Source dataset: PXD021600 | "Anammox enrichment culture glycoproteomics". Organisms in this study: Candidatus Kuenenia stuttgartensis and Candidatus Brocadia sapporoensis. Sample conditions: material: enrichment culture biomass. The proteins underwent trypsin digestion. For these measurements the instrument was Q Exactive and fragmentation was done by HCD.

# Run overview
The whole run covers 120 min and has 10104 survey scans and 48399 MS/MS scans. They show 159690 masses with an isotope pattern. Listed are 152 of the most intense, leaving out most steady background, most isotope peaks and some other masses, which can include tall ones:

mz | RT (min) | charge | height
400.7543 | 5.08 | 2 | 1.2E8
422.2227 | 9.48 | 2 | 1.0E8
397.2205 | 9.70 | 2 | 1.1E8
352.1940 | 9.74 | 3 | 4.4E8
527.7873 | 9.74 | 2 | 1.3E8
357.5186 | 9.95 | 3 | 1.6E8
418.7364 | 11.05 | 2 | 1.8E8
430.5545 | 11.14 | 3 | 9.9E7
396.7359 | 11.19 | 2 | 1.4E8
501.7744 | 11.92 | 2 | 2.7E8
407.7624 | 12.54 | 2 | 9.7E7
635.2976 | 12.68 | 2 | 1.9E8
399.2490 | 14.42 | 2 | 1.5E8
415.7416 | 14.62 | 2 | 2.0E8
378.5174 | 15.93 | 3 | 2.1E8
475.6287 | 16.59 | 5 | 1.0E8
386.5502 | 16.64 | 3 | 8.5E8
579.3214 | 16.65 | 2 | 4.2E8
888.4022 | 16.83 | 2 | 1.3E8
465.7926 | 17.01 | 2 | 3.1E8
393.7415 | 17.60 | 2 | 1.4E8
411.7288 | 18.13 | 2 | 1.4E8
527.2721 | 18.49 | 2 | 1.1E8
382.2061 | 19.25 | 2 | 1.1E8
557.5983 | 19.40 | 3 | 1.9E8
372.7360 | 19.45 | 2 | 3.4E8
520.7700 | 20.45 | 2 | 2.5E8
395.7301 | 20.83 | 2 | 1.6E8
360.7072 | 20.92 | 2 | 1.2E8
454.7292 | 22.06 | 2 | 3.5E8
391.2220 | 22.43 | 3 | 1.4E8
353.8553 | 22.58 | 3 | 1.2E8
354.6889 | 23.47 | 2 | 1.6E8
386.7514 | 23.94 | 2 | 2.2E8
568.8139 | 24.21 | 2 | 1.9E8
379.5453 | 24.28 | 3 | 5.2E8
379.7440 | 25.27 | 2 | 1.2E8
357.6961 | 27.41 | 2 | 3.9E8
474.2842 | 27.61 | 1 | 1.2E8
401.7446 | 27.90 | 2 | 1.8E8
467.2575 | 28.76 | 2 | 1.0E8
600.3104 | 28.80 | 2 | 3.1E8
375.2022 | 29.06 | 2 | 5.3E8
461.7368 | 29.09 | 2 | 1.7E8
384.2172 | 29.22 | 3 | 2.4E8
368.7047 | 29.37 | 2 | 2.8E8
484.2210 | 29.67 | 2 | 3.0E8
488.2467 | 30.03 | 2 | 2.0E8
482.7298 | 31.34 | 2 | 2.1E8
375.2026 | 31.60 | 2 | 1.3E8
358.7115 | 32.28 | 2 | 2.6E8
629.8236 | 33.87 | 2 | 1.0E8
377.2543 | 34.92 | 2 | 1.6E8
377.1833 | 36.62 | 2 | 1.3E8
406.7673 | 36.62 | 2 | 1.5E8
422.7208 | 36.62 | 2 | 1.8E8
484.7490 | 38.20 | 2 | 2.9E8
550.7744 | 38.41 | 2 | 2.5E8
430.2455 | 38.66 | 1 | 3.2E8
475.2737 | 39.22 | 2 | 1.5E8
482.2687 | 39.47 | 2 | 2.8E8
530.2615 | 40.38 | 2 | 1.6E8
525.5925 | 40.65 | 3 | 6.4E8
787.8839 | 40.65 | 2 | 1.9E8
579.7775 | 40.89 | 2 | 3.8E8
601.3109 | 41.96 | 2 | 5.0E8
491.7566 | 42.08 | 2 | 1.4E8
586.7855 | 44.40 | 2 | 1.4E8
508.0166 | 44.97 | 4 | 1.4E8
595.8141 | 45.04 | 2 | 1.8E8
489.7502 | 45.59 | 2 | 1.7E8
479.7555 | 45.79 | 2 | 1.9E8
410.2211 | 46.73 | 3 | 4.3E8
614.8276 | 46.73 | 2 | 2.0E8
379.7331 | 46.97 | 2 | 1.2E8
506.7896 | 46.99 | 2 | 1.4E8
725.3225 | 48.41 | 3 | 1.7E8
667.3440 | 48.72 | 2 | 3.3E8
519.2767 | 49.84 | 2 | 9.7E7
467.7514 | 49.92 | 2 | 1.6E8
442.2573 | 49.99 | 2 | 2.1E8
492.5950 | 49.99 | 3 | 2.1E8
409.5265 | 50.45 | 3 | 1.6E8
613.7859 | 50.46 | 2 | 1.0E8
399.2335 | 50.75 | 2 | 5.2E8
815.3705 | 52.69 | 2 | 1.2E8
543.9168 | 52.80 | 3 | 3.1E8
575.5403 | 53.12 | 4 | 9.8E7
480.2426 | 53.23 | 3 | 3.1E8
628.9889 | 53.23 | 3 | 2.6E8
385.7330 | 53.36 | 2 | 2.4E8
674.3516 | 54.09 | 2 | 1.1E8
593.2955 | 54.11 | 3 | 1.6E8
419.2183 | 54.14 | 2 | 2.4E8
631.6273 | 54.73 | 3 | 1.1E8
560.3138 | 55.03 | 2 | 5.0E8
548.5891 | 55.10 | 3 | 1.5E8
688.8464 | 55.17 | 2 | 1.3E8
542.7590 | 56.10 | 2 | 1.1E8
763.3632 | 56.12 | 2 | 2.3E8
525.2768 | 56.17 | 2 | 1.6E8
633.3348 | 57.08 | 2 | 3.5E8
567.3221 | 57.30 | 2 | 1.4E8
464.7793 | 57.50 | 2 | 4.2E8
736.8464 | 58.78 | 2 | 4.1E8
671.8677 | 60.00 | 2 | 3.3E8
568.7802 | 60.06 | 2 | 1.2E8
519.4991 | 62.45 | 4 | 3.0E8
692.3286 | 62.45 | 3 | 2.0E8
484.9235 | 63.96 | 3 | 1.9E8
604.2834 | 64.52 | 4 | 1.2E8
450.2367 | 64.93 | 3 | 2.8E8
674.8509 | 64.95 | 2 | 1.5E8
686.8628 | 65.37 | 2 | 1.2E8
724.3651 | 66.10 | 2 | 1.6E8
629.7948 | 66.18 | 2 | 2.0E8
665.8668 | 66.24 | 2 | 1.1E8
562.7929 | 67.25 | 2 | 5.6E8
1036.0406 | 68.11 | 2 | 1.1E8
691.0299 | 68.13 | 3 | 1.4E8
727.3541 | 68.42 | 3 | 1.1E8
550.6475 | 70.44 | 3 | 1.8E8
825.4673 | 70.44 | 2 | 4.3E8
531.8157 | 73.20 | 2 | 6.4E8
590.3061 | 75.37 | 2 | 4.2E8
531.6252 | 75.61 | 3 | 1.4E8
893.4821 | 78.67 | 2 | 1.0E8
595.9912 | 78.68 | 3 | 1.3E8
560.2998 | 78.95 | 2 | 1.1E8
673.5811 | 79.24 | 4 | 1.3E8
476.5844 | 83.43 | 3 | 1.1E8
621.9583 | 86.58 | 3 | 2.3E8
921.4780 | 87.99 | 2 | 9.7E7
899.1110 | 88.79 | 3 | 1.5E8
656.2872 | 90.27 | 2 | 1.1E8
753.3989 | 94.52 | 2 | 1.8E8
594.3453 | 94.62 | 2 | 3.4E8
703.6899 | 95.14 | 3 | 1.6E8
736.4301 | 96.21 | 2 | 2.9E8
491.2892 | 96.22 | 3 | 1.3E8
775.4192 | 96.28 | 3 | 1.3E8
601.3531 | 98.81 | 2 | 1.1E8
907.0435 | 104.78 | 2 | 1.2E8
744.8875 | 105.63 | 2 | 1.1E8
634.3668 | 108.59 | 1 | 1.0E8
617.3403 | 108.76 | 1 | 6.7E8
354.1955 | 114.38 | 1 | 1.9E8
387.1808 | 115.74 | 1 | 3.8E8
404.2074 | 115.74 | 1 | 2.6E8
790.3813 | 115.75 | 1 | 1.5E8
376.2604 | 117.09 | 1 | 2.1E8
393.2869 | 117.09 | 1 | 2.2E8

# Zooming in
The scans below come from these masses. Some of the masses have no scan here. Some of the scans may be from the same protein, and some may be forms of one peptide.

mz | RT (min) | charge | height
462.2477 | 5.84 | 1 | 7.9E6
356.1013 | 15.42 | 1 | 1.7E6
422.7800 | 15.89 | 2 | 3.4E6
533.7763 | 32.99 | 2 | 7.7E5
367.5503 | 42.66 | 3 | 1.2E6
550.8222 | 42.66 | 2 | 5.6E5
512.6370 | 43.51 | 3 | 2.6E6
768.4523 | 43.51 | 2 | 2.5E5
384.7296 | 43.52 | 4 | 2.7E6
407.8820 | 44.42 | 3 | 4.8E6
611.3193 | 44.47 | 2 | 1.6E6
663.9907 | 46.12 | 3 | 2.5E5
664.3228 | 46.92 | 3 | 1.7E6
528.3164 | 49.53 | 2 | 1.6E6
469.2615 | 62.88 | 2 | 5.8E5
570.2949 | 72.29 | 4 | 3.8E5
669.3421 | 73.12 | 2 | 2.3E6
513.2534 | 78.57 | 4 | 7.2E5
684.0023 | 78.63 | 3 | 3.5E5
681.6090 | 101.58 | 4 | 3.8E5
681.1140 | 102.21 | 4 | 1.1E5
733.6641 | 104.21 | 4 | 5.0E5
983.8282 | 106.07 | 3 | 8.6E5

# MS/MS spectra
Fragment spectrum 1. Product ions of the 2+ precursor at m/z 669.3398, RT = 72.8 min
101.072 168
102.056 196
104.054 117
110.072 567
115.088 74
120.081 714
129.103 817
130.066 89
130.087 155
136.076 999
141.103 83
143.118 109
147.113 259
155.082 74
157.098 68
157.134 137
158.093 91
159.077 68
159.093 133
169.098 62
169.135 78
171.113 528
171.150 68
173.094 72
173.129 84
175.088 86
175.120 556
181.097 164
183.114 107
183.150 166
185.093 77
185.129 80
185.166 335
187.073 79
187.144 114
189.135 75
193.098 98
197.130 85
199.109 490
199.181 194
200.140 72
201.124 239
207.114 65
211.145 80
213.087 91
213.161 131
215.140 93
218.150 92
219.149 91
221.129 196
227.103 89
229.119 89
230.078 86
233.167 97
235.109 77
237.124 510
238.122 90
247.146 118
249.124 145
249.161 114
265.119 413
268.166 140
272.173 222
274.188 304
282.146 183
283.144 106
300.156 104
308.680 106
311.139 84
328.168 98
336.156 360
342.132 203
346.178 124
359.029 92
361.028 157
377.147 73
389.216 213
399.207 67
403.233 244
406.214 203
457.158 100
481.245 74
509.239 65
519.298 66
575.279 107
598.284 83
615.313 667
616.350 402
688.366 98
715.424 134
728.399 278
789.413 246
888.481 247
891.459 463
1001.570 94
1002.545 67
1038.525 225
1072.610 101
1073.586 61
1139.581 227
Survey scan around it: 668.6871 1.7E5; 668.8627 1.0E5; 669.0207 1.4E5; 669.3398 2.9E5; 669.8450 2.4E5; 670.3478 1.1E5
Suggested sequence: TPTFYIPDEVR [fairly confident, 90%]
Source protein: Transketolase (tkt, Q1Q088, Kuenenia stuttgartiensis)
Assignments:
| m/z | ion |
|---|---|
| 102.056 | imm(E) |
| 120.081 | imm(F) |
| 136.076 | imm(Y) |
| 158.093 | y(1)-NH3 |
| 171.113 | a(2) |
| 175.120 | y(1) |
| 181.097 | b(2)-H2O |
| 199.109 | b(2) |
| 274.188 | y(2) |
| 282.146 | b(3)-H2O |
| 300.156 | b(3) |
| 328.168 | int(PTF-H2O) |
| 342.132 | int(PDE) |
| 346.178 | int(PTF) |
| 403.233 | y(3) |
| 509.239 | int(PTFY) |
| 598.284 | y(5)-NH3 |
| 615.313 | y(5) |
| 728.399 | y(6) |
| 891.459 | y(7) |
| 1038.525 | y(8) |
| 1139.581 | y(9) |
Probable co-eluting peptide: IKDTVPEDDYIVPIGMAK (3+, m/z 668.68): y(1) 147.113, y(2) 218.150, y(4) 406.214, y(5) 519.298, y(6) 616.350, y(7) 715.424

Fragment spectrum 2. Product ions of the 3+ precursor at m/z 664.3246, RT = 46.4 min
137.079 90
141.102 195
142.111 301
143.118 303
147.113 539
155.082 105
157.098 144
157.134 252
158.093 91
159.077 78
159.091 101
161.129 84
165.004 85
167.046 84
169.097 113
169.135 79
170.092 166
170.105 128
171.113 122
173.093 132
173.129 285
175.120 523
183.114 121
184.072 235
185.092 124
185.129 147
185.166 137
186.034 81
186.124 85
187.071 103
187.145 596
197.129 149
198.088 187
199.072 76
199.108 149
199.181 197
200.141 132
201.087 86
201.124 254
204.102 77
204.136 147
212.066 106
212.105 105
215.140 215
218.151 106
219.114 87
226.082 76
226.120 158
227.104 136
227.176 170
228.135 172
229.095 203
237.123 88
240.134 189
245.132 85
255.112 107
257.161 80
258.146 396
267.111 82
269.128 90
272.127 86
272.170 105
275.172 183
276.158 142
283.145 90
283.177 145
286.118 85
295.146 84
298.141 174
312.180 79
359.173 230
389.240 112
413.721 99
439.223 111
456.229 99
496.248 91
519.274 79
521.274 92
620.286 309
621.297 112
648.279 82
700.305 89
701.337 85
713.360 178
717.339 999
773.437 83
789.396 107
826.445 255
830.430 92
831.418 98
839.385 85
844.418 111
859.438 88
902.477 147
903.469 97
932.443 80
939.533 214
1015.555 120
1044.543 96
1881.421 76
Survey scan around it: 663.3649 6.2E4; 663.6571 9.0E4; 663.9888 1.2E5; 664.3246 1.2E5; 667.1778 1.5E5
Suggested sequence: NNPEAYKDNILPPSC[Carbamidomethyl]TR picked at isotope +2 [leaning, 80%]; or NNPEAYKDN[Deamidated]ILPPSC[Carbamidomethyl]TR picked at isotope +1 [doubtful, 10%]
Source protein: Transketolase (tkt, Q1Q088, Kuenenia stuttgartiensis)
Assignments under the best match:
| m/z | ion |
|---|---|
| 158.093 | y(1)-NH3 |
| 175.120 | y(1) |
| 212.066 | b(2)-NH3 |
| 229.095 | b(2) |
| 359.173 | y(6)²⁺ |
| 620.286 | y(5) |
| 717.339 | y(6) |
| 830.430 | y(7) |

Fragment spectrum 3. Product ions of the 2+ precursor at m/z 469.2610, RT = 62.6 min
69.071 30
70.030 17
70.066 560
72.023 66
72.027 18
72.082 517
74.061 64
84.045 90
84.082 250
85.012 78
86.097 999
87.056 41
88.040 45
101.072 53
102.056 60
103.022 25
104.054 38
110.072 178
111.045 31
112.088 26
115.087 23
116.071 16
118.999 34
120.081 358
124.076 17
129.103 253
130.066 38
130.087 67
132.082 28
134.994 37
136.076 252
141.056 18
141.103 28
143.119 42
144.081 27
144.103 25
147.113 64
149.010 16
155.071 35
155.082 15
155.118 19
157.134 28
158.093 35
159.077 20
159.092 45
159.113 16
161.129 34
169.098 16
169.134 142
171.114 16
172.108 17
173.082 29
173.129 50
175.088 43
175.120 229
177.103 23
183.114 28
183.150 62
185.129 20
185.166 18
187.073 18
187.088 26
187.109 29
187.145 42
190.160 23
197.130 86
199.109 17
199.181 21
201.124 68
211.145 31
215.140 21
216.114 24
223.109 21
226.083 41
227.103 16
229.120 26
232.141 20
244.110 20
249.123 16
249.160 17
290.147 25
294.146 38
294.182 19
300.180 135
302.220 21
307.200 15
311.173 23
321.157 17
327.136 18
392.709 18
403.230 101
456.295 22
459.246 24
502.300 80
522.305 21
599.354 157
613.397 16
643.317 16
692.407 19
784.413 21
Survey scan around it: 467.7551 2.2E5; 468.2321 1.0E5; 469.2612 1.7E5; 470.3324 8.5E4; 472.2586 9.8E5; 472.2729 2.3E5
Suggested sequence: [Gln->pyro-Glu]-QNIPVIDR [leaning, 80%]
Source protein: Transketolase (tkt, Q1Q088, Kuenenia stuttgartiensis), if the peptide is right
Assignments:
| m/z | ion |
|---|---|
| 70.066 | imm(P) |
| 72.082 | imm(V) |
| 84.045 | a(1) |
| 86.097 | imm(L/I) |
| 87.056 | imm(N) |
| 88.040 | imm(D) |
| 101.072 | imm(Q) |
| 112.088 | imm(R-NH3) |
| 158.093 | y(1)-NH3 |
| 169.134 | int(PV-CO) |
| 175.120 | y(1) |
| 183.150 | int(IP-CO) |
| 197.130 | int(PV) |
| 201.124 | int(ID-CO) |
| 211.145 | int(IP) |
| 226.083 | b(2) |
| 229.120 | int(ID) |
| 290.147 | y(2) |
| 300.180 | y(5)²⁺ |
| 311.173 | a(3) |
| 321.157 | b(3)-H2O |
| 403.230 | y(3) |
| 502.300 | y(4) |
| 599.354 | y(5) |

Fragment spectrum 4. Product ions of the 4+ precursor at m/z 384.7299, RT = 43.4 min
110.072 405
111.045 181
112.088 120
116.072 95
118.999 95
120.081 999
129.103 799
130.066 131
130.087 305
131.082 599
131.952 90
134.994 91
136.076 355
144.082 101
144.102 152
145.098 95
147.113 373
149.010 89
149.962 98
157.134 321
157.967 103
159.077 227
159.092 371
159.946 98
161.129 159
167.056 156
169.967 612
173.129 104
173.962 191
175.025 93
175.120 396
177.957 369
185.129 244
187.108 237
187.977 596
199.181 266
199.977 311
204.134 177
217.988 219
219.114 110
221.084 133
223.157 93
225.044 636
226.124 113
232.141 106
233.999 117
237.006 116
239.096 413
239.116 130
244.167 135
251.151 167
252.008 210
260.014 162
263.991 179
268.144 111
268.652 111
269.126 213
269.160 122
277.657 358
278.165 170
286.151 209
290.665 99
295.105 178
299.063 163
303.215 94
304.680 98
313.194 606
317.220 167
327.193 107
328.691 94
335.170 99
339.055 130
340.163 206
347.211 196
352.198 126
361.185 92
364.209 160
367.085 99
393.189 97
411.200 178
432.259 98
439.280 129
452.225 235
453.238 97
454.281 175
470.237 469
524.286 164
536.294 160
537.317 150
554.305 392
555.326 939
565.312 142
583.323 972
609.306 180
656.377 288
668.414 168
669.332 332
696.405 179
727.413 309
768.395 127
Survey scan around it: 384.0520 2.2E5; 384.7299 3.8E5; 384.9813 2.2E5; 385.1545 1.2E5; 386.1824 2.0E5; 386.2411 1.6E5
Suggested sequence: ERPSLIIATTHIGK [confident, 99%]
Source protein: Transketolase (tkt, Q1Q088, Kuenenia stuttgartiensis)
Assignments:
| m/z | ion |
|---|---|
| 110.072 | imm(H) |
| 112.088 | imm(R-NH3) |
| 129.103 | y(1)-H2O |
| 130.087 | y(1)-NH3 |
| 147.113 | y(1) |
| 187.108 | y(2)-NH3 |
| 204.134 | y(2) |
| 268.144 | b(2)-H2O |
| 269.126 | b(2)-NH3 |
| 269.160 | y(5)-H2O²⁺ |
| 278.165 | y(5)²⁺ |
| 286.151 | b(2) |
| 317.220 | y(3) |
| 328.691 | y(6)²⁺ |
| 340.163 | int(TTH) |
| 352.198 | int(THI) |
| 364.209 | y(7)²⁺ |
| 411.200 | int(ATTH) |
| 432.259 | b(8)-NH3²⁺ |
| 452.225 | b(4)-H2O |
| 454.281 | y(4) |
| 470.237 | b(4) |
| 537.317 | y(5)-H2O |
| 555.326 | y(5) |
| 565.312 | b(5)-H2O |
| 583.323 | b(5) |
| 656.377 | y(6) |
| 668.414 | a(6) |
| 696.405 | b(6) |
| 727.413 | y(7) |

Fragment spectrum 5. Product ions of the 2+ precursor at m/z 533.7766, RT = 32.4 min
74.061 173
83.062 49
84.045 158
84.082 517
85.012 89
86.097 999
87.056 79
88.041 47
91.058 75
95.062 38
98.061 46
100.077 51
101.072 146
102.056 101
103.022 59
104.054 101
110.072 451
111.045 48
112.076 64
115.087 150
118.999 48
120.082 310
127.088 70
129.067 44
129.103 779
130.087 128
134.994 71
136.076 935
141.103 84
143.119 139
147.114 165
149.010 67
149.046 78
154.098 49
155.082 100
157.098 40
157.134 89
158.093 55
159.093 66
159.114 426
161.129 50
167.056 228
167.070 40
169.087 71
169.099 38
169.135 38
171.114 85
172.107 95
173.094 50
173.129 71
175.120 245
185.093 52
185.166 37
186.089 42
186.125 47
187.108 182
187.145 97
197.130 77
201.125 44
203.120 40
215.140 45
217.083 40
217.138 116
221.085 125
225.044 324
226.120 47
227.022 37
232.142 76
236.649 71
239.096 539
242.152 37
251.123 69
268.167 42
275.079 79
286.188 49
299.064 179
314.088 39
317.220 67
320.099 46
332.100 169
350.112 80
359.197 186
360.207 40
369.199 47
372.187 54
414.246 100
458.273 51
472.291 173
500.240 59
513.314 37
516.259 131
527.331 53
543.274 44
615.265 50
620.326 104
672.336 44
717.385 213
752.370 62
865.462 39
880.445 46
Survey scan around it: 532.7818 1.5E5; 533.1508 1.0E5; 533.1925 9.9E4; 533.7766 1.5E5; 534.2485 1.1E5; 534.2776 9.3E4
Suggested sequence: SVYPSSEGLK [leaning, 70%]
Source protein: Transketolase (tkt, Q1Q088, Kuenenia stuttgartiensis), if the peptide is right
Assignments:
| m/z | ion |
|---|---|
| 84.045 | imm(E-H2O) |
| 84.082 | imm(K-NH3) |
| 86.097 | imm(L/I) |
| 102.056 | imm(E) |
| 129.103 | y(1)-H2O |
| 130.087 | y(1)-NH3 |
| 136.076 | imm(Y) |
| 147.114 | y(1) |
| 159.114 | a(2) |
| 169.099 | b(2)-H2O |
| 187.108 | b(2) |
| 317.220 | y(3) |
| 359.197 | y(7)²⁺ |
| 620.326 | y(6) |
| 717.385 | y(7) |
| 880.445 | y(8) |

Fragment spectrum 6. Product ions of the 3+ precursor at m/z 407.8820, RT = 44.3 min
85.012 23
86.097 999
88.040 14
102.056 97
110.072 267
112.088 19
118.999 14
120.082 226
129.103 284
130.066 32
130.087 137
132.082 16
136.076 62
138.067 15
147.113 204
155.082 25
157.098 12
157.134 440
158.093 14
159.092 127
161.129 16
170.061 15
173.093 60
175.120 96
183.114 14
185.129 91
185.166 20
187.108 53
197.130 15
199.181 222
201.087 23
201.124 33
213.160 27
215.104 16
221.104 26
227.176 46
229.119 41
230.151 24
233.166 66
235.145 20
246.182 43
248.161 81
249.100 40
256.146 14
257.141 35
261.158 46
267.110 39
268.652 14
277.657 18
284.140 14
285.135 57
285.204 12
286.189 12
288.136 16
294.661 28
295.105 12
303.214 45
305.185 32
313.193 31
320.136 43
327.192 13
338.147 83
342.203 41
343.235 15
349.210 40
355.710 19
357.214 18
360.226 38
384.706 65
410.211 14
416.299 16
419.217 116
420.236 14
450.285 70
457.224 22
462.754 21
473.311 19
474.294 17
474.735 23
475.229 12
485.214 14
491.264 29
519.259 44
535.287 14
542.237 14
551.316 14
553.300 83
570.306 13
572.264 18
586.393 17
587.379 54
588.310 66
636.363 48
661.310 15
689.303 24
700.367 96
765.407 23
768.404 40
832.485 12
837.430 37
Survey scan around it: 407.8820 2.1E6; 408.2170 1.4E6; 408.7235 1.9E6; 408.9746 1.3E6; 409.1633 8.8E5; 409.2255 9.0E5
Suggested sequence: ALAEHFGFTTK [confident, 99%]
Source protein: Transketolase (tkt, Q1Q088, Kuenenia stuttgartiensis)
Assignments:
| m/z | ion |
|---|---|
| 86.097 | imm(L/I) |
| 102.056 | imm(E) |
| 110.072 | imm(H) |
| 120.082 | imm(F) |
| 129.103 | y(1)-H2O |
| 130.087 | y(1)-NH3 |
| 147.113 | y(1) |
| 157.134 | a(2) |
| 173.093 | int(AE-CO) |
| 185.129 | b(2) |
| 201.087 | int(AE) |
| 230.151 | y(2)-H2O |
| 248.161 | y(2) |
| 249.100 | int(EH-H2O) |
| 257.141 | int(HF-CO) |
| 267.110 | int(EH) |
| 285.135 | int(HF) |
| 320.136 | int(AEH-H2O) |
| 338.147 | int(AEH) |
| 349.210 | y(3) |
| 410.211 | y(7)-H2O²⁺ |
| 419.217 | y(7)²⁺ |
| 474.735 | y(8)-H2O²⁺ |
| 475.229 | y(8)-NH3²⁺ |
| 485.214 | int(AEHF) |
| 519.259 | y(9)²⁺ |
| 535.287 | y(5)-H2O |
| 553.300 | y(5) |
| 700.367 | y(6) |
| 837.430 | y(7) |
Probable co-eluting peptide: RKPGDVDVEWFKR (4+, m/z 408.72): y(1) 175.120, b(2) 285.204, y(2) 303.214, y(3) 450.285, y(4) 636.363, y(5) 765.407, b(7) 768.404

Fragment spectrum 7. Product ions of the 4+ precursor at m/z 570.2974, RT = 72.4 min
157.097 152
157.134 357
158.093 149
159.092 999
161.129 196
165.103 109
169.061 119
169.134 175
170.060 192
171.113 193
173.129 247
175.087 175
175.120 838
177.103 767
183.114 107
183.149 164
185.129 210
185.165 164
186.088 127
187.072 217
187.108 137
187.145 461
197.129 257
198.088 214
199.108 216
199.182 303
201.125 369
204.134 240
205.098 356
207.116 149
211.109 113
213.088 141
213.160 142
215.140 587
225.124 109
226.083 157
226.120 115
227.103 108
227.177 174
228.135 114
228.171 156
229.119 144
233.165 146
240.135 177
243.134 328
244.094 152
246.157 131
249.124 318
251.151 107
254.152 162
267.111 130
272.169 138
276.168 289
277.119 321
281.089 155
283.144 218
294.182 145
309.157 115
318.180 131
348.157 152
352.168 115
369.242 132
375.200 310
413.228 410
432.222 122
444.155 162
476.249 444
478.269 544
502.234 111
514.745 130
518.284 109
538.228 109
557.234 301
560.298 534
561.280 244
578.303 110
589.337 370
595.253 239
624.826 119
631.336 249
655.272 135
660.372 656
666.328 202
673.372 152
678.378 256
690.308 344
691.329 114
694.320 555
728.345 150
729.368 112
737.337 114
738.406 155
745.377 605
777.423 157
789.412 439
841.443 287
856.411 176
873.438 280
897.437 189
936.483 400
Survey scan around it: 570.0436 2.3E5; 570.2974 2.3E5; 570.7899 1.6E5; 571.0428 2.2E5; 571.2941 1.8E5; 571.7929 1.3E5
Suggested sequence: VKELKDVYENWQNAFHTR picked at isotope +1 [fairly confident, 90%]
Source protein: Transketolase (tkt, Q1Q088, Kuenenia stuttgartiensis)
Assignments:
| m/z | ion |
|---|---|
| 158.093 | y(1)-NH3 |
| 159.092 | imm(W) |
| 175.120 | y(1) |
| 207.116 | y(3)²⁺ |
| 228.171 | b(2) |
| 276.168 | y(2) |
| 413.228 | y(3) |
| 560.298 | y(4) |
| 631.336 | y(5) |
| 728.345 | y(6)-NH3 |
| 745.377 | y(6) |
| 856.411 | y(7)-NH3 |
| 873.438 | y(7) |

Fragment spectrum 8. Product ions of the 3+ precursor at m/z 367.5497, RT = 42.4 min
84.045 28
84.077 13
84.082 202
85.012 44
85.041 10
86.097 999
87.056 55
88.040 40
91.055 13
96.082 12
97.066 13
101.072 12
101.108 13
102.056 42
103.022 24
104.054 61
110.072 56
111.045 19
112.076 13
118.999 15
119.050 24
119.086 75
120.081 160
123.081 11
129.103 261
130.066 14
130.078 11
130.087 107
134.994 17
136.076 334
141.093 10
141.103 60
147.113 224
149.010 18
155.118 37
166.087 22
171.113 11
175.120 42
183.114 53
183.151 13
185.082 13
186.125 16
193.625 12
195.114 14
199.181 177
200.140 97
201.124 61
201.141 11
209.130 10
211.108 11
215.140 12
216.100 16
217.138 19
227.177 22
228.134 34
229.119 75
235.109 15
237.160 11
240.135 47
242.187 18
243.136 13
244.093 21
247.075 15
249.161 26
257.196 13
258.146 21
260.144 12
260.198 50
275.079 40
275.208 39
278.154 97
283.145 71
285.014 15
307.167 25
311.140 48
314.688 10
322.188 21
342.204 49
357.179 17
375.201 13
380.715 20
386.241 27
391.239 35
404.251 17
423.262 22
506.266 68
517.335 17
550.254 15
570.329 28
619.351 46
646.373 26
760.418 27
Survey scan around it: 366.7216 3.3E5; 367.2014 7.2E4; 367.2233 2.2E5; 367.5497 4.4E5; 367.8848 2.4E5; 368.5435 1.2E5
Suggested sequence: NILNEIEKK [confident, 99%]
Source protein: Transketolase (tkt, Q1Q088, Kuenenia stuttgartiensis)
Assignments:
| m/z | ion |
|---|---|
| 84.045 | imm(E-H2O) |
| 84.082 | imm(K-NH3) |
| 86.097 | imm(L/I) |
| 87.056 | a(1) |
| 101.108 | imm(K) |
| 102.056 | imm(E) |
| 129.103 | y(1)-H2O |
| 130.087 | y(1)-NH3 |
| 147.113 | y(1) |
| 193.625 | y(3)-H2O²⁺ |
| 200.140 | a(2) |
| 201.141 | a(2) iso1 |
| 211.108 | b(2)-NH3 |
| 228.134 | b(2) |
| 257.196 | y(2)-H2O |
| 275.208 | y(2) |
| 314.688 | y(5)-H2O²⁺ |
| 357.179 | int(LNE) |
| 380.715 | y(6)²⁺ |
| 386.241 | y(3)-H2O |
| 404.251 | y(3) |
| 517.335 | y(4) |
| 646.373 | y(5) |
| 760.418 | y(6) |

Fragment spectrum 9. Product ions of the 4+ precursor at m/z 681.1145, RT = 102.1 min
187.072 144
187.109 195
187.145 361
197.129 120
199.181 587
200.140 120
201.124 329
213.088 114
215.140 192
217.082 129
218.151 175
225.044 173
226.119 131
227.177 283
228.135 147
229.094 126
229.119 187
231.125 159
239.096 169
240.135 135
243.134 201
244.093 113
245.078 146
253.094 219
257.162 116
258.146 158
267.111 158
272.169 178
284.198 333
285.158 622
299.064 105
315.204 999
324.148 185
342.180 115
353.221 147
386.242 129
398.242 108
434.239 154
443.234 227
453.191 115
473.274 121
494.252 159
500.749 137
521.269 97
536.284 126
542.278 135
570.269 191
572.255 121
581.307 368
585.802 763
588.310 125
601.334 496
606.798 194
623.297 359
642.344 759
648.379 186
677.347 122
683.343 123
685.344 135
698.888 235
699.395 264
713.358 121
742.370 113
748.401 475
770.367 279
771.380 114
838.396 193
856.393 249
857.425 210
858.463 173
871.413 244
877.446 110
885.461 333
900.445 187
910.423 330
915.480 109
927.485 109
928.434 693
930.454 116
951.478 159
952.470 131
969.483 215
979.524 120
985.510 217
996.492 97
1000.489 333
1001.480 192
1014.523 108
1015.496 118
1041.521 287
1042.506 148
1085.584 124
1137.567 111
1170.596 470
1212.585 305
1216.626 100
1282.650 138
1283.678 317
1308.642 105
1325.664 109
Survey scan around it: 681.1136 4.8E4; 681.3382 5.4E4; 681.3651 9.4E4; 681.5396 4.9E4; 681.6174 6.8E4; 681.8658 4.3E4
Suggested sequence: GIWHEFTGINGLIIGIDHFGASAPAK [confident, 99%]
Source protein: Transketolase (tkt, Q1Q088, Kuenenia stuttgartiensis)
Assignments:
| m/z | ion |
|---|---|
| 199.181 | int(LI-CO) |
| 200.140 | y(2)-H2O |
| 201.124 | y(2)-NH3 |
| 218.151 | y(2) |
| 227.177 | int(LI) |
| 228.135 | y(5)-H2O²⁺ |
| 229.119 | int(ID) |
| 240.135 | int(APA) |
| 253.094 | int(DH) |
| 267.111 | int(HE) |
| 284.198 | int(GLI) |
| 285.158 | int(GIN) |
| 315.204 | y(3) |
| 324.148 | int(WH) |
| 342.180 | int(GING) |
| 386.242 | y(4) |
| 398.242 | int(INGL) |
| 443.234 | y(9)²⁺ |
| 453.191 | int(WHE) |
| 473.274 | y(5) |
| 494.252 | b(4) |
| 500.749 | y(10)²⁺ |
| 521.269 | b(9)²⁺ |
| 585.802 | y(12)²⁺ |
| 601.334 | y(7) |
| 606.798 | b(11)²⁺ |
| 623.297 | b(5) |
| 642.344 | y(13)²⁺ |
| 698.888 | y(14)²⁺ |
| 699.395 | y(14)²⁺ iso1 |
| 742.370 | a(6) |
| 748.401 | y(8) |
| 770.367 | b(6) |
| 871.413 | b(7) |
| 885.461 | y(9) |
| 900.445 | a(8) |
| 910.423 | b(8)-H2O |
| 928.434 | b(8) |
| 1000.489 | y(10) |
| 1041.521 | b(9) |
| 1170.596 | y(12) |
| 1212.585 | b(11) |
| 1283.678 | y(13) |
| 1308.642 | b(12)-NH3 |
| 1325.664 | b(12) |

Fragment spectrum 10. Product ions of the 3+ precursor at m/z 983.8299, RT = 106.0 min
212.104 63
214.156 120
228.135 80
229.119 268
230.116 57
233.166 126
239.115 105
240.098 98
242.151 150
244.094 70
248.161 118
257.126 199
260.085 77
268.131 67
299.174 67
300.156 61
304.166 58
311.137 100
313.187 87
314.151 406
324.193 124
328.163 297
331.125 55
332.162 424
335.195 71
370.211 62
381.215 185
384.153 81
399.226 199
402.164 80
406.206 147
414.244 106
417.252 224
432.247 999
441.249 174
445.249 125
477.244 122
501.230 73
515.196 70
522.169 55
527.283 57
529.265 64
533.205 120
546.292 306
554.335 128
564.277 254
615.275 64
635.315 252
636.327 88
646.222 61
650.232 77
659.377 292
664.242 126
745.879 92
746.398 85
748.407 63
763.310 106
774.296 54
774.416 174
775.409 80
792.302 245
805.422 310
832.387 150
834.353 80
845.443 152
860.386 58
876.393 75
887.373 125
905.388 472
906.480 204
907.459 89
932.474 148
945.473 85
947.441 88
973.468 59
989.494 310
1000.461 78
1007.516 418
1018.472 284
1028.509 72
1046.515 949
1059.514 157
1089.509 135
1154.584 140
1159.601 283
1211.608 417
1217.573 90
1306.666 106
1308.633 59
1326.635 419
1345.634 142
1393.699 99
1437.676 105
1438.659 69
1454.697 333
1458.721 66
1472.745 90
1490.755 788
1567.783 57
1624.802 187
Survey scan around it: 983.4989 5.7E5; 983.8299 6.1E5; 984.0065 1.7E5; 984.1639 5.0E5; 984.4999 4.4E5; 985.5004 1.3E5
Suggested sequence: AASGDMMQIIAQQIPSFIGGSADLNPSTK picked at isotope +1 [confident, 99%]
Source protein: Transketolase (tkt, Q1Q088, Kuenenia stuttgartiensis)
Assignments:
| m/z | ion |
|---|---|
| 212.104 | b(3)-H2O |
| 214.156 | int(QI-CO) |
| 228.135 | int(LN) |
| 229.119 | int(DL) |
| 230.116 | b(3) |
| 242.151 | int(QI) |
| 248.161 | y(2) |
| 257.126 | int(QQ) |
| 300.156 | int(ADL) |
| 313.187 | int(IAQ) |
| 314.151 | int(PSF-H2O) |
| 328.163 | int(AQQ) |
| 331.125 | int(ASGD) |
| 332.162 | int(PSF) |
| 335.195 | y(3) |
| 370.211 | int(QQI) |
| 384.153 | b(5)-H2O |
| 402.164 | b(5) |
| 432.247 | y(4) |
| 441.249 | int(IAQQ) |
| 445.249 | int(IPSF) |
| 515.196 | b(6)-H2O |
| 529.265 | y(5)-NH3 |
| 533.205 | b(6) |
| 546.292 | y(5) |
| 659.377 | y(6) |
| 664.242 | b(7) |
| 745.879 | y(15)²⁺ |
| 774.296 | b(8)-H2O |
| 792.302 | b(8) |
| 845.443 | y(8) |
| 887.373 | b(9)-H2O |
| 905.388 | b(9) |
| 932.474 | y(9) |
| 989.494 | y(10) |
| 1000.461 | b(10)-H2O |
| 1018.472 | b(10) |
| 1028.509 | y(11)-H2O |
| 1046.515 | y(11) |
| 1089.509 | b(11) |
| 1159.601 | y(12) |
| 1217.573 | b(12) |
| 1306.666 | y(13) |
| 1345.634 | b(13) |
| 1393.699 | y(14) |
| 1458.721 | b(14) |
| 1472.745 | y(15)-H2O |
| 1490.755 | y(15) |
| 1624.802 | b(16)-H2O |

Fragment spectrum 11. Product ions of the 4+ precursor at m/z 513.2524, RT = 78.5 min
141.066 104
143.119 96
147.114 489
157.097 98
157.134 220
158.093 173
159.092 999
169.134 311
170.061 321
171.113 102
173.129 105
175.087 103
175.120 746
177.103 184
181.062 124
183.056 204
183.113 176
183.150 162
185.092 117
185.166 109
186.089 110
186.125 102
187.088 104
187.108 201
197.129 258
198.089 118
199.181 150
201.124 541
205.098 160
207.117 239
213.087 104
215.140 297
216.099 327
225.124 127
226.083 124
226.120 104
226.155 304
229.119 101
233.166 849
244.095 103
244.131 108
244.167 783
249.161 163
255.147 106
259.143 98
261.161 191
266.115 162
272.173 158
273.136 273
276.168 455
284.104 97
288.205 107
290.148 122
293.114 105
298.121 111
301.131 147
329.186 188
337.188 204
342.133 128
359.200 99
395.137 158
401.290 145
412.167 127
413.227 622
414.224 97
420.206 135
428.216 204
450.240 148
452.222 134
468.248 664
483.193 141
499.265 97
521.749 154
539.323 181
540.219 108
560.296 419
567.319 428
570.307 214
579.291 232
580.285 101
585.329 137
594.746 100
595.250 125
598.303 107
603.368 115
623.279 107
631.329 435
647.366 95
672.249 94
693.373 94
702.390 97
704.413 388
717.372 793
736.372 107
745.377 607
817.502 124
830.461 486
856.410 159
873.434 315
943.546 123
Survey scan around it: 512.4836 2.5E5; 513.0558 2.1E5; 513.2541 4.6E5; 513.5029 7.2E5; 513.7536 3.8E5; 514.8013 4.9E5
Suggested sequence: ELKDVYENWQNAFHTR [confident, 99%]
Source protein: Transketolase (tkt, Q1Q088, Kuenenia stuttgartiensis)
Assignments:
| m/z | ion |
|---|---|
| 158.093 | y(1)-NH3 |
| 159.092 | imm(W) |
| 175.120 | y(1) |
| 207.117 | y(3)²⁺ |
| 215.140 | a(2) |
| 225.124 | b(2)-H2O |
| 259.143 | y(2)-NH3 |
| 276.168 | y(2) |
| 413.227 | y(3) |
| 428.216 | y(7)-H2O²⁺ |
| 468.248 | b(4)-H2O |
| 521.749 | y(8)-NH3²⁺ |
| 560.296 | y(4) |
| 567.319 | b(5)-H2O |
| 585.329 | b(5) |
| 631.329 | y(5) |
| 745.377 | y(6) |
| 856.410 | y(7)-NH3 |
| 873.434 | y(7) |

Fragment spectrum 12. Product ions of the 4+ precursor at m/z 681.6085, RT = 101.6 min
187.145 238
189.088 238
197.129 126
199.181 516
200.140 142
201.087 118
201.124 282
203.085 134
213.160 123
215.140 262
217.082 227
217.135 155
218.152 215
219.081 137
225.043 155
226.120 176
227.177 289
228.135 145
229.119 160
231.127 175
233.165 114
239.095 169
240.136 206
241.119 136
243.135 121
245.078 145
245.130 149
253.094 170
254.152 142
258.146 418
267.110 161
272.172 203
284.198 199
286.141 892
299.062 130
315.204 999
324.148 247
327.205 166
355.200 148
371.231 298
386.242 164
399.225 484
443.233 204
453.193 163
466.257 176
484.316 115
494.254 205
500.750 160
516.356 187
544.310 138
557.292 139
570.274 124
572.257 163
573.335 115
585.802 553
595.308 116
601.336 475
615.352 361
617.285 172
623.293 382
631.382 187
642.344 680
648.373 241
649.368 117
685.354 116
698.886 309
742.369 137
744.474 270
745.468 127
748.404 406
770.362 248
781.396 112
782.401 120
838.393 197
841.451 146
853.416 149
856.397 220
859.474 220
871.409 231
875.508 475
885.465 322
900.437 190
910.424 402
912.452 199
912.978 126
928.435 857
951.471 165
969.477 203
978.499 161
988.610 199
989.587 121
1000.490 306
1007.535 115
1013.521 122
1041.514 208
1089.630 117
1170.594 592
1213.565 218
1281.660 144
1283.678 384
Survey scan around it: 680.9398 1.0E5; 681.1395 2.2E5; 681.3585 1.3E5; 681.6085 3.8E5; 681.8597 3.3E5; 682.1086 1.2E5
Suggested sequence: GIWHEFTGIN[Deamidated]GLIIGIDHFGASAPAK picked at isotope +1 [fairly confident, 90%]
Source protein: Transketolase (tkt, Q1Q088, Kuenenia stuttgartiensis)
Assignments:
| m/z | ion |
|---|---|
| 199.181 | int(LI-CO) |
| 200.140 | y(2)-H2O |
| 201.124 | y(2)-NH3 |
| 218.152 | y(2) |
| 227.177 | int(LI) |
| 228.135 | y(5)-H2O²⁺ |
| 229.119 | int(IN[Deamidated]) |
| 240.136 | int(APA) |
| 253.094 | int(DH) |
| 267.110 | int(HE) |
| 284.198 | int(GLI) |
| 286.141 | int(GIN[Deamidated]) |
| 315.204 | y(3) |
| 324.148 | int(WH) |
| 386.242 | y(4) |
| 399.225 | int(IN[Deamidated]GL) |
| 443.233 | y(9)²⁺ |
| 453.193 | int(WHE) |
| 466.257 | y(14)³⁺ |
| 494.254 | b(4) |
| 500.750 | y(10)²⁺ |
| 544.310 | y(6) |
| 557.292 | y(11)²⁺ |
| 585.802 | y(12)²⁺ |
| 601.336 | y(7) |
| 623.293 | b(5) |
| 642.344 | y(13)²⁺ |
| 698.886 | y(14)²⁺ |
| 742.369 | a(6) |
| 748.404 | y(8) |
| 770.362 | b(6) |
| 841.451 | y(17)²⁺ |
| 853.416 | b(7)-H2O |
| 871.409 | b(7) |
| 885.465 | y(9) |
| 900.437 | a(8) |
| 910.424 | b(8)-H2O |
| 928.435 | b(8) |
| 1000.490 | y(10) |
| 1013.521 | a(9) |
| 1041.514 | b(9) |
| 1170.594 | y(12) |
| 1213.565 | b(11) |
| 1283.678 | y(13) |

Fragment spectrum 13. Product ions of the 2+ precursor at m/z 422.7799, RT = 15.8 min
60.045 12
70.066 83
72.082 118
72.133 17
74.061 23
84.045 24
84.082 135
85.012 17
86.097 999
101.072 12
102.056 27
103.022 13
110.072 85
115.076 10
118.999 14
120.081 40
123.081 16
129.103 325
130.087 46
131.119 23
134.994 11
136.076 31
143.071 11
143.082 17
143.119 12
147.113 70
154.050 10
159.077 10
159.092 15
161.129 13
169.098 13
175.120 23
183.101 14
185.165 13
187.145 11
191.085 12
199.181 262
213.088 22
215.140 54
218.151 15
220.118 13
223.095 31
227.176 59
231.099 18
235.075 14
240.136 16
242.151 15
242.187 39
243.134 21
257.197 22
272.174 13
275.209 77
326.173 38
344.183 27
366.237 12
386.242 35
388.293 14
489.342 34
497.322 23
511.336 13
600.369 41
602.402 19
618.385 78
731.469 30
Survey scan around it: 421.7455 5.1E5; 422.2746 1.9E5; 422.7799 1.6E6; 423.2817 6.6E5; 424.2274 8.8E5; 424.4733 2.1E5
Suggested sequence: LLETIKK [confident, 99%]
Source protein: Transketolase (tkt, Q1Q088, Kuenenia stuttgartiensis)
Assignments:
| m/z | ion |
|---|---|
| 74.061 | imm(T) |
| 84.045 | imm(E-H2O) |
| 84.082 | imm(K-NH3) |
| 86.097 | imm(L/I) |
| 102.056 | imm(E) |
| 129.103 | y(1)-H2O |
| 130.087 | y(1)-NH3 |
| 147.113 | y(1) |
| 187.145 | int(TI-CO) |
| 199.181 | a(2) |
| 213.088 | int(ET-H2O) |
| 215.140 | int(TI) |
| 227.176 | b(2) |
| 231.099 | int(ET) |
| 242.187 | int(IK) |
| 243.134 | int(LE) |
| 257.197 | y(2)-H2O |
| 275.209 | y(2) |
| 326.173 | int(LET-H2O) |
| 344.183 | int(LET) |
| 366.237 | y(6)²⁺ |
| 388.293 | y(3) |
| 489.342 | y(4) |
| 600.369 | y(5)-H2O |
| 618.385 | y(5) |
| 731.469 | y(6) |

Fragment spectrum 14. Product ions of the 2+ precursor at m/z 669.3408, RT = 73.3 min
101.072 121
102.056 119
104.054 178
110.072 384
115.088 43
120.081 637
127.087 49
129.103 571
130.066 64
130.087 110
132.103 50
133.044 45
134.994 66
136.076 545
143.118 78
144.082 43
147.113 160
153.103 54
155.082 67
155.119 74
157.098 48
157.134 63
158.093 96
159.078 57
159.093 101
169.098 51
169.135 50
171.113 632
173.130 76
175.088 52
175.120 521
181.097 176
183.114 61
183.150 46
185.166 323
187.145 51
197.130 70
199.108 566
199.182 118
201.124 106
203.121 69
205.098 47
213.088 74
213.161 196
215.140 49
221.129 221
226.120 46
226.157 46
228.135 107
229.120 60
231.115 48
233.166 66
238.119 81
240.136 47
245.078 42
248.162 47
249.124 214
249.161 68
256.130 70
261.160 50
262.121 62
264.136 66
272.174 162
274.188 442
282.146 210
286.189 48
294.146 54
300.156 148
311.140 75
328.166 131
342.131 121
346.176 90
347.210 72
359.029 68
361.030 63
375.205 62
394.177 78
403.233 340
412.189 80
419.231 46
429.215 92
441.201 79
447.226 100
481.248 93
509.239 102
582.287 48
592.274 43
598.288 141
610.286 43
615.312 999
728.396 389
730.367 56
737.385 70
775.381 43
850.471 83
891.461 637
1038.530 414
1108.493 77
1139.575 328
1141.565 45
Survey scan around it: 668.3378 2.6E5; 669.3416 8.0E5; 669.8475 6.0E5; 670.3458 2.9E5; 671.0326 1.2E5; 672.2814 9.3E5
The same precursor as scan 1 and at about the same time. The peaks in common include that scan's y(1), y(2), y(3), y(5), y(6), y(7), y(8) and y(9).
Suggested sequence: TPTFYIPDEVR [confident, 99%]
Source protein: Transketolase (tkt, Q1Q088, Kuenenia stuttgartiensis)
Assignments:
| m/z | ion |
|---|---|
| 102.056 | imm(E) |
| 120.081 | imm(F) |
| 136.076 | imm(Y) |
| 158.093 | y(1)-NH3 |
| 171.113 | a(2) |
| 175.120 | y(1) |
| 181.097 | b(2)-H2O |
| 199.108 | b(2) |
| 201.124 | int(EV-CO) |
| 213.088 | int(PD) |
| 221.129 | int(TF-CO) |
| 229.120 | int(EV) |
| 231.115 | int(TF-H2O) |
| 245.078 | int(DE) |
| 249.124 | int(TF) |
| 274.188 | y(2) |
| 282.146 | b(3)-H2O |
| 300.156 | b(3) |
| 311.140 | int(FY) |
| 328.166 | int(PTF-H2O) |
| 342.131 | int(PDE) |
| 346.176 | int(PTF) |
| 394.177 | int(TFY-H2O) |
| 403.233 | y(3) |
| 412.189 | int(TFY) |
| 419.231 | a(4) |
| 429.215 | b(4)-H2O |
| 441.201 | int(PDEV) |
| 447.226 | b(4) |
| 509.239 | int(PTFY) |
| 592.274 | b(5)-H2O |
| 598.288 | y(5)-NH3 |
| 610.286 | b(5) |
| 615.312 | y(5) |
| 728.396 | y(6) |
| 891.461 | y(7) |
| 1038.530 | y(8) |
| 1139.575 | y(9) |

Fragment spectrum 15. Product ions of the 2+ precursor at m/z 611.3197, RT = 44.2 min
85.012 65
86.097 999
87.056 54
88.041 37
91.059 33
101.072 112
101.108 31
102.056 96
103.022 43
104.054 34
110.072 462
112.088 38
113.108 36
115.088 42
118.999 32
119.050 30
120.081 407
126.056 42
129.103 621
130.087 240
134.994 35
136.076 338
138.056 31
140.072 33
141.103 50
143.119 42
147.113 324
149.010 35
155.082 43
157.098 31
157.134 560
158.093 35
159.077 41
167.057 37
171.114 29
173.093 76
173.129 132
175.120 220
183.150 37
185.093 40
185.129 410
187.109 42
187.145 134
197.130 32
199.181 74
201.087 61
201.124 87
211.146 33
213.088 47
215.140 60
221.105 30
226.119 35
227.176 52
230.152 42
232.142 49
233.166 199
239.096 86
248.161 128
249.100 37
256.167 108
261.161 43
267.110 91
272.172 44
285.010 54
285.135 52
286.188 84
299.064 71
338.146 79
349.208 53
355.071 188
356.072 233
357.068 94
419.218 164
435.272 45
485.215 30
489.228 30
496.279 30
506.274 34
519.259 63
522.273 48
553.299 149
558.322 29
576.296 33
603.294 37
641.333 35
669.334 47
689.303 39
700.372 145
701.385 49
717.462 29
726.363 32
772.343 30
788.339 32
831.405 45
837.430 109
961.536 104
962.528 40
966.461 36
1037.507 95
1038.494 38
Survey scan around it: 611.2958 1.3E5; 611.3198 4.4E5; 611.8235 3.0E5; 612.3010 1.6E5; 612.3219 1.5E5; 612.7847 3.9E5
Same neutral mass as scan 6, at another charge and at about the same time. Recurring here: that scan's y(1), y(2), y(3), y(5), y(6), y(7), y(7)²⁺ and y(9)²⁺.
Suggested sequence: ALAEHFGFTTK [confident, 99%]
Source protein: Transketolase (tkt, Q1Q088, Kuenenia stuttgartiensis)
Assignments:
| m/z | ion |
|---|---|
| 86.097 | imm(L/I) |
| 101.108 | imm(K) |
| 102.056 | imm(E) |
| 110.072 | imm(H) |
| 120.081 | imm(F) |
| 129.103 | y(1)-H2O |
| 130.087 | y(1)-NH3 |
| 147.113 | y(1) |
| 157.134 | a(2) |
| 173.093 | int(AE-CO) |
| 185.129 | b(2) |
| 201.087 | int(AE) |
| 230.152 | y(2)-H2O |
| 248.161 | y(2) |
| 249.100 | int(EH-H2O) |
| 256.167 | b(3) |
| 267.110 | int(EH) |
| 285.135 | int(HF) |
| 338.146 | int(AEH) |
| 349.208 | y(3) |
| 419.218 | y(7)²⁺ |
| 485.215 | int(AEHF) |
| 489.228 | int(HFGF) |
| 496.279 | y(4) |
| 519.259 | y(9)²⁺ |
| 522.273 | b(5) |
| 553.299 | y(5) |
| 669.334 | b(6) |
| 700.372 | y(6) |
| 726.363 | b(7) |
| 837.430 | y(7) |
| 1037.507 | y(9) |

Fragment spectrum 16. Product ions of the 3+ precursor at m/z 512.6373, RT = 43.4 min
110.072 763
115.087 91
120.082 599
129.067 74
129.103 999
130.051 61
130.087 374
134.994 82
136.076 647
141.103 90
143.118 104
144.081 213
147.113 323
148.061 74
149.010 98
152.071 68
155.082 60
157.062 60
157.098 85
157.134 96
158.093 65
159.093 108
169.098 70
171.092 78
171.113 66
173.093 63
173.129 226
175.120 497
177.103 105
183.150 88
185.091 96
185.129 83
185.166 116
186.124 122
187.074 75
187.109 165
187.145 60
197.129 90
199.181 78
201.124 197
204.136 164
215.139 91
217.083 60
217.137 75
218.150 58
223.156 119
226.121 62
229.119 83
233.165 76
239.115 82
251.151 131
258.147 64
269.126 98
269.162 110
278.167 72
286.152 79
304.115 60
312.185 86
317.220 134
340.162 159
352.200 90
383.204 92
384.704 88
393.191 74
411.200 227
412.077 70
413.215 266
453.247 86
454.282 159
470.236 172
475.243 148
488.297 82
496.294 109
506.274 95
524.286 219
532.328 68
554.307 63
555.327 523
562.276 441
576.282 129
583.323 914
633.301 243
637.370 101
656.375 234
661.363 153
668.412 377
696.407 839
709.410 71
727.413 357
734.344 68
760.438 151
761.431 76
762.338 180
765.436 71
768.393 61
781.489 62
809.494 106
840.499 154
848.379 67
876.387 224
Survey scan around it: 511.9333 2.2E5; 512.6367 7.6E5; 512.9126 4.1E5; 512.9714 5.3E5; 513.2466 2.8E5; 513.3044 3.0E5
The same neutral mass as scan 4, in a different charge state and at about the same time. The peaks in common include scan 4's y(1), y(2), y(3), y(4), y(5), y(5)²⁺, y(6) and y(7).
Suggested sequence: ERPSLIIATTHIGK [confident, 99%]
Source protein: Transketolase (tkt, Q1Q088, Kuenenia stuttgartiensis)
Assignments:
| m/z | ion |
|---|---|
| 110.072 | imm(H) |
| 129.103 | y(1)-H2O |
| 130.087 | y(1)-NH3 |
| 147.113 | y(1) |
| 186.124 | y(2)-H2O |
| 187.109 | y(2)-NH3 |
| 204.136 | y(2) |
| 269.126 | b(2)-NH3 |
| 269.162 | y(5)-H2O²⁺ |
| 278.167 | y(5)²⁺ |
| 286.152 | b(2) |
| 317.220 | y(3) |
| 340.162 | int(TTH) |
| 352.200 | int(THI) |
| 383.204 | b(3) |
| 411.200 | int(ATTH) |
| 453.247 | int(TTHI) |
| 454.282 | y(4) |
| 470.236 | b(4) |
| 555.327 | y(5) |
| 583.323 | b(5) |
| 656.375 | y(6) |
| 668.412 | a(6) |
| 696.407 | b(6) |
| 709.410 | y(7)-H2O |
| 727.413 | y(7) |
| 809.494 | b(7) |
| 840.499 | y(8) |

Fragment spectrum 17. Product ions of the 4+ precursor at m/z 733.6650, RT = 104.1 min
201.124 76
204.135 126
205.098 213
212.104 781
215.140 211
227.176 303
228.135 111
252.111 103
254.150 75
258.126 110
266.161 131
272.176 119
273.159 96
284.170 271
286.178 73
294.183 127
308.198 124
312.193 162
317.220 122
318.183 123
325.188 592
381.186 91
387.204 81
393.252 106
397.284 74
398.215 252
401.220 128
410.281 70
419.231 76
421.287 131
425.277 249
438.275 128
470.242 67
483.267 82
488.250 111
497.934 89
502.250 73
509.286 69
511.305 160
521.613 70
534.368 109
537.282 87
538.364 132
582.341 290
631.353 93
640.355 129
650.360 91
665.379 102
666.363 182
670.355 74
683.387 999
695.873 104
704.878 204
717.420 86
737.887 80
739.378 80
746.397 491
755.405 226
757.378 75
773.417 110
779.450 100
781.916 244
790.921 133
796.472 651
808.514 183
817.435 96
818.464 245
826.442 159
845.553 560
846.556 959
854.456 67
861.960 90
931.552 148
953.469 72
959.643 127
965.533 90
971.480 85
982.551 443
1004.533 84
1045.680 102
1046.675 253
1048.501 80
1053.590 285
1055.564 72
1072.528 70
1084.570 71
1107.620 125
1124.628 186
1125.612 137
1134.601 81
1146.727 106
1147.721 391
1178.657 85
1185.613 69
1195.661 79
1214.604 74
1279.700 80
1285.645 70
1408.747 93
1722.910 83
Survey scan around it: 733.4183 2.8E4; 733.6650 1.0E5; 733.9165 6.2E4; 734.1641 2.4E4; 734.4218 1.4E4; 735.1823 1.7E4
Suggested sequence: LIPNLLTIRPSDATETAAAWITALNHK picked at isotope +1 [fairly confident, 90%]
Source protein: Transketolase (tkt, Q1Q088, Kuenenia stuttgartiensis)
Assignments:
| m/z | ion |
|---|---|
| 227.176 | b(2) |
| 266.161 | y(7)³⁺ |
| 284.170 | y(2) |
| 286.178 | int(ITA) |
| 325.188 | int(IPN) |
| 381.186 | y(3)-NH3 |
| 398.215 | y(3) |
| 401.220 | int(WIT) |
| 410.281 | a(4) |
| 438.275 | b(4) |
| 483.267 | y(8)-NH3²⁺ |
| 511.305 | y(4) |
| 582.341 | y(5) |
| 640.355 | y(12)-NH3²⁺ |
| 665.379 | y(6)-H2O |
| 666.363 | y(6)-NH3 |
| 683.387 | y(6) |
| 779.450 | y(7)-NH3 |
| 790.921 | y(15)-NH3²⁺ |
| 796.472 | y(7) |
| 965.533 | y(8)-NH3 |
| 982.551 | y(8) |
| 1053.590 | y(9) |
| 1124.628 | y(10) |
| 1195.661 | y(11) |
| 1279.700 | y(12)-NH3 |

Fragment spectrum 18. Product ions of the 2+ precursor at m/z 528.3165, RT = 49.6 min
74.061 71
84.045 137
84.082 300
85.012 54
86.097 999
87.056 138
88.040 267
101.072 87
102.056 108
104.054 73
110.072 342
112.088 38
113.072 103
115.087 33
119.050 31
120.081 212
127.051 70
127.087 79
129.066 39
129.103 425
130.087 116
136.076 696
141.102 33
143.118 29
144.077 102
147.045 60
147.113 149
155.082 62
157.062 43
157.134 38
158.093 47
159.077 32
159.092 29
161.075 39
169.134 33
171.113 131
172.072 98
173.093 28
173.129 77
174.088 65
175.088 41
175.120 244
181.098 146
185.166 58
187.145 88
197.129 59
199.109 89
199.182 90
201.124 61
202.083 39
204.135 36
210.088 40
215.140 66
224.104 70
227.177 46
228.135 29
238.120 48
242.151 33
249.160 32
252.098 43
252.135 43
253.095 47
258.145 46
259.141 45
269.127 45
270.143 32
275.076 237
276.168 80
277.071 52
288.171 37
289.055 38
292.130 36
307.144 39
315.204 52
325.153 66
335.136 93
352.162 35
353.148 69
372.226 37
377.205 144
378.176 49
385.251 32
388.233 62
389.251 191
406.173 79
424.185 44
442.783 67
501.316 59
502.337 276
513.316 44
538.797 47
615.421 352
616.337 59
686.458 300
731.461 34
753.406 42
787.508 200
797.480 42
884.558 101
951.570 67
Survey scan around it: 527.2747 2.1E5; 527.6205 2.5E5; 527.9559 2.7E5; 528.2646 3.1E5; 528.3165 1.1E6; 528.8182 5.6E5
Suggested sequence: NGPTALILTR [confident, 99%]
Source protein: Transketolase (tkt, Q1Q088, Kuenenia stuttgartiensis)
Assignments:
| m/z | ion |
|---|---|
| 74.061 | imm(T) |
| 86.097 | imm(L/I) |
| 87.056 | a(1) |
| 112.088 | imm(R-NH3) |
| 144.077 | a(2) |
| 158.093 | y(1)-NH3 |
| 172.072 | b(2) |
| 175.120 | y(1) |
| 252.098 | b(3)-NH3 |
| 259.141 | y(2)-NH3 |
| 269.127 | b(3) |
| 276.168 | y(2) |
| 352.162 | b(4)-H2O |
| 353.148 | b(4)-NH3 |
| 372.226 | y(3)-NH3 |
| 385.251 | y(7)-H2O²⁺ |
| 389.251 | y(3) |
| 424.185 | b(5)-NH3 |
| 442.783 | y(8)²⁺ |
| 502.337 | y(4) |
| 615.421 | y(5) |
| 686.458 | y(6) |
| 787.508 | y(7) |
| 884.558 | y(8) |

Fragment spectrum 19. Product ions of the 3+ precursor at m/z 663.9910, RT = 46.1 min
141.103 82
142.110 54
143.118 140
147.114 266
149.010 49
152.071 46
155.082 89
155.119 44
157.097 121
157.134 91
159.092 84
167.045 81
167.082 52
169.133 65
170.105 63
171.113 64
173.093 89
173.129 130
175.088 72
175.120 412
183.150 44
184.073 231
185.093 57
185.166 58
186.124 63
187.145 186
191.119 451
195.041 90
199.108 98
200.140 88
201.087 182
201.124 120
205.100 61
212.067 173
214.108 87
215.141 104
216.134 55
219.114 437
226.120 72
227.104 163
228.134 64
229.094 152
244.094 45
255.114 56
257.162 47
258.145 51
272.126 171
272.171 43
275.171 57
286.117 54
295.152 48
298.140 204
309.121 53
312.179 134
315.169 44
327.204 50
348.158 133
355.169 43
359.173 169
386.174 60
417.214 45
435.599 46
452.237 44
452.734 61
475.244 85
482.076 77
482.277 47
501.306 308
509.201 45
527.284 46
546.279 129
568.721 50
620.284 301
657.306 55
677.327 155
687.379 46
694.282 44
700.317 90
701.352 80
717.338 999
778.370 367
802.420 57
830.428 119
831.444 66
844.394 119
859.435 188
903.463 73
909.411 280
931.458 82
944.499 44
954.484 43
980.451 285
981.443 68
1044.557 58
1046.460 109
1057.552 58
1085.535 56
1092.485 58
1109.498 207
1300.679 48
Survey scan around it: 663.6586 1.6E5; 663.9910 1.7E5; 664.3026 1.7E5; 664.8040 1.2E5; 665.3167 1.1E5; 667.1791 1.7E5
Suggested sequence: NNPEAYKDNILPPSC[Carbamidomethyl]TR picked at isotope +1 [confident, 99%]
Source protein: Transketolase (tkt, Q1Q088, Kuenenia stuttgartiensis)
Assignments:
| m/z | ion |
|---|---|
| 175.120 | y(1) |
| 212.067 | b(2)-NH3 |
| 229.094 | b(2) |
| 298.140 | int(PEA) |
| 309.121 | b(3)-NH3 |
| 359.173 | y(6)²⁺ |
| 509.201 | b(5)-NH3 |
| 620.284 | y(5) |
| 700.317 | y(6)-NH3 |
| 717.338 | y(6) |
| 830.428 | y(7) |
| 1046.460 | b(9) |
| 1057.552 | y(9) |
| 1300.679 | y(11) |

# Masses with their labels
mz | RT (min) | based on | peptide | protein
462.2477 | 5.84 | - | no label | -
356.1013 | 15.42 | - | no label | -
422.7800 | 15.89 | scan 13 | LLETIKK | tkt
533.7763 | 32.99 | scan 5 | SVYPSSEGLK (uncertain) | tkt, if the peptide is right
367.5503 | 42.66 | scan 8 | NILNEIEKK | tkt
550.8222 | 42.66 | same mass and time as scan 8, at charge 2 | NILNEIEKK | tkt
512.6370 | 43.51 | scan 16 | ERPSLIIATTHIGK | tkt
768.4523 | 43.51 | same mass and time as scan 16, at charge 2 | ERPSLIIATTHIGK | tkt
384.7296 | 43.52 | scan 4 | ERPSLIIATTHIGK | tkt
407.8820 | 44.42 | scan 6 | ALAEHFGFTTK | tkt
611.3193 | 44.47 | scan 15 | ALAEHFGFTTK | tkt
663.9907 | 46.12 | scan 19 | NNPEAYKDNILPPSC[Carbamidomethyl]TR picked at isotope +1 | tkt
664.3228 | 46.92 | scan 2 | NNPEAYKDNILPPSC[Carbamidomethyl]TR picked at isotope +2 (uncertain) | tkt
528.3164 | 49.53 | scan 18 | NGPTALILTR | tkt
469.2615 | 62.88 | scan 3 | [Gln->pyro-Glu]-QNIPVIDR (uncertain) | tkt, if the peptide is right
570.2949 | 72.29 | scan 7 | VKELKDVYENWQNAFHTR picked at isotope +1 | tkt
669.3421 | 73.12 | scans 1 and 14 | TPTFYIPDEVR | tkt
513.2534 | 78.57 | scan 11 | ELKDVYENWQNAFHTR | tkt
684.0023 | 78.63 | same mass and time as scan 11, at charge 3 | ELKDVYENWQNAFHTR | tkt
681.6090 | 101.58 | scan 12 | GIWHEFTGIN[Deamidated]GLIIGIDHFGASAPAK picked at isotope +1 | tkt
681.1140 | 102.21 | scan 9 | GIWHEFTGINGLIIGIDHFGASAPAK | tkt
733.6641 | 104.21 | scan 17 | LIPNLLTIRPSDATETAAAWITALNHK picked at isotope +1 | tkt
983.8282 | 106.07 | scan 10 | AASGDMMQIIAQQIPSFIGGSADLNPSTK picked at isotope +1 | tkt

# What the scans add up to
- Scans 1, 2, 4, 6, 7, 8, 9, 10, 11, 12, 13, 14, 15, 16, 17, 18 and 19: 12 peptides of Transketolase (tkt, Q1Q088, Kuenenia stuttgartiensis). These scans cover residues 242-255, 288-298, 305-322, 349-355, 362-390, 488-524, 596-612 and 622-667 of its 670 residues. Scans 3 and 5 may belong here too.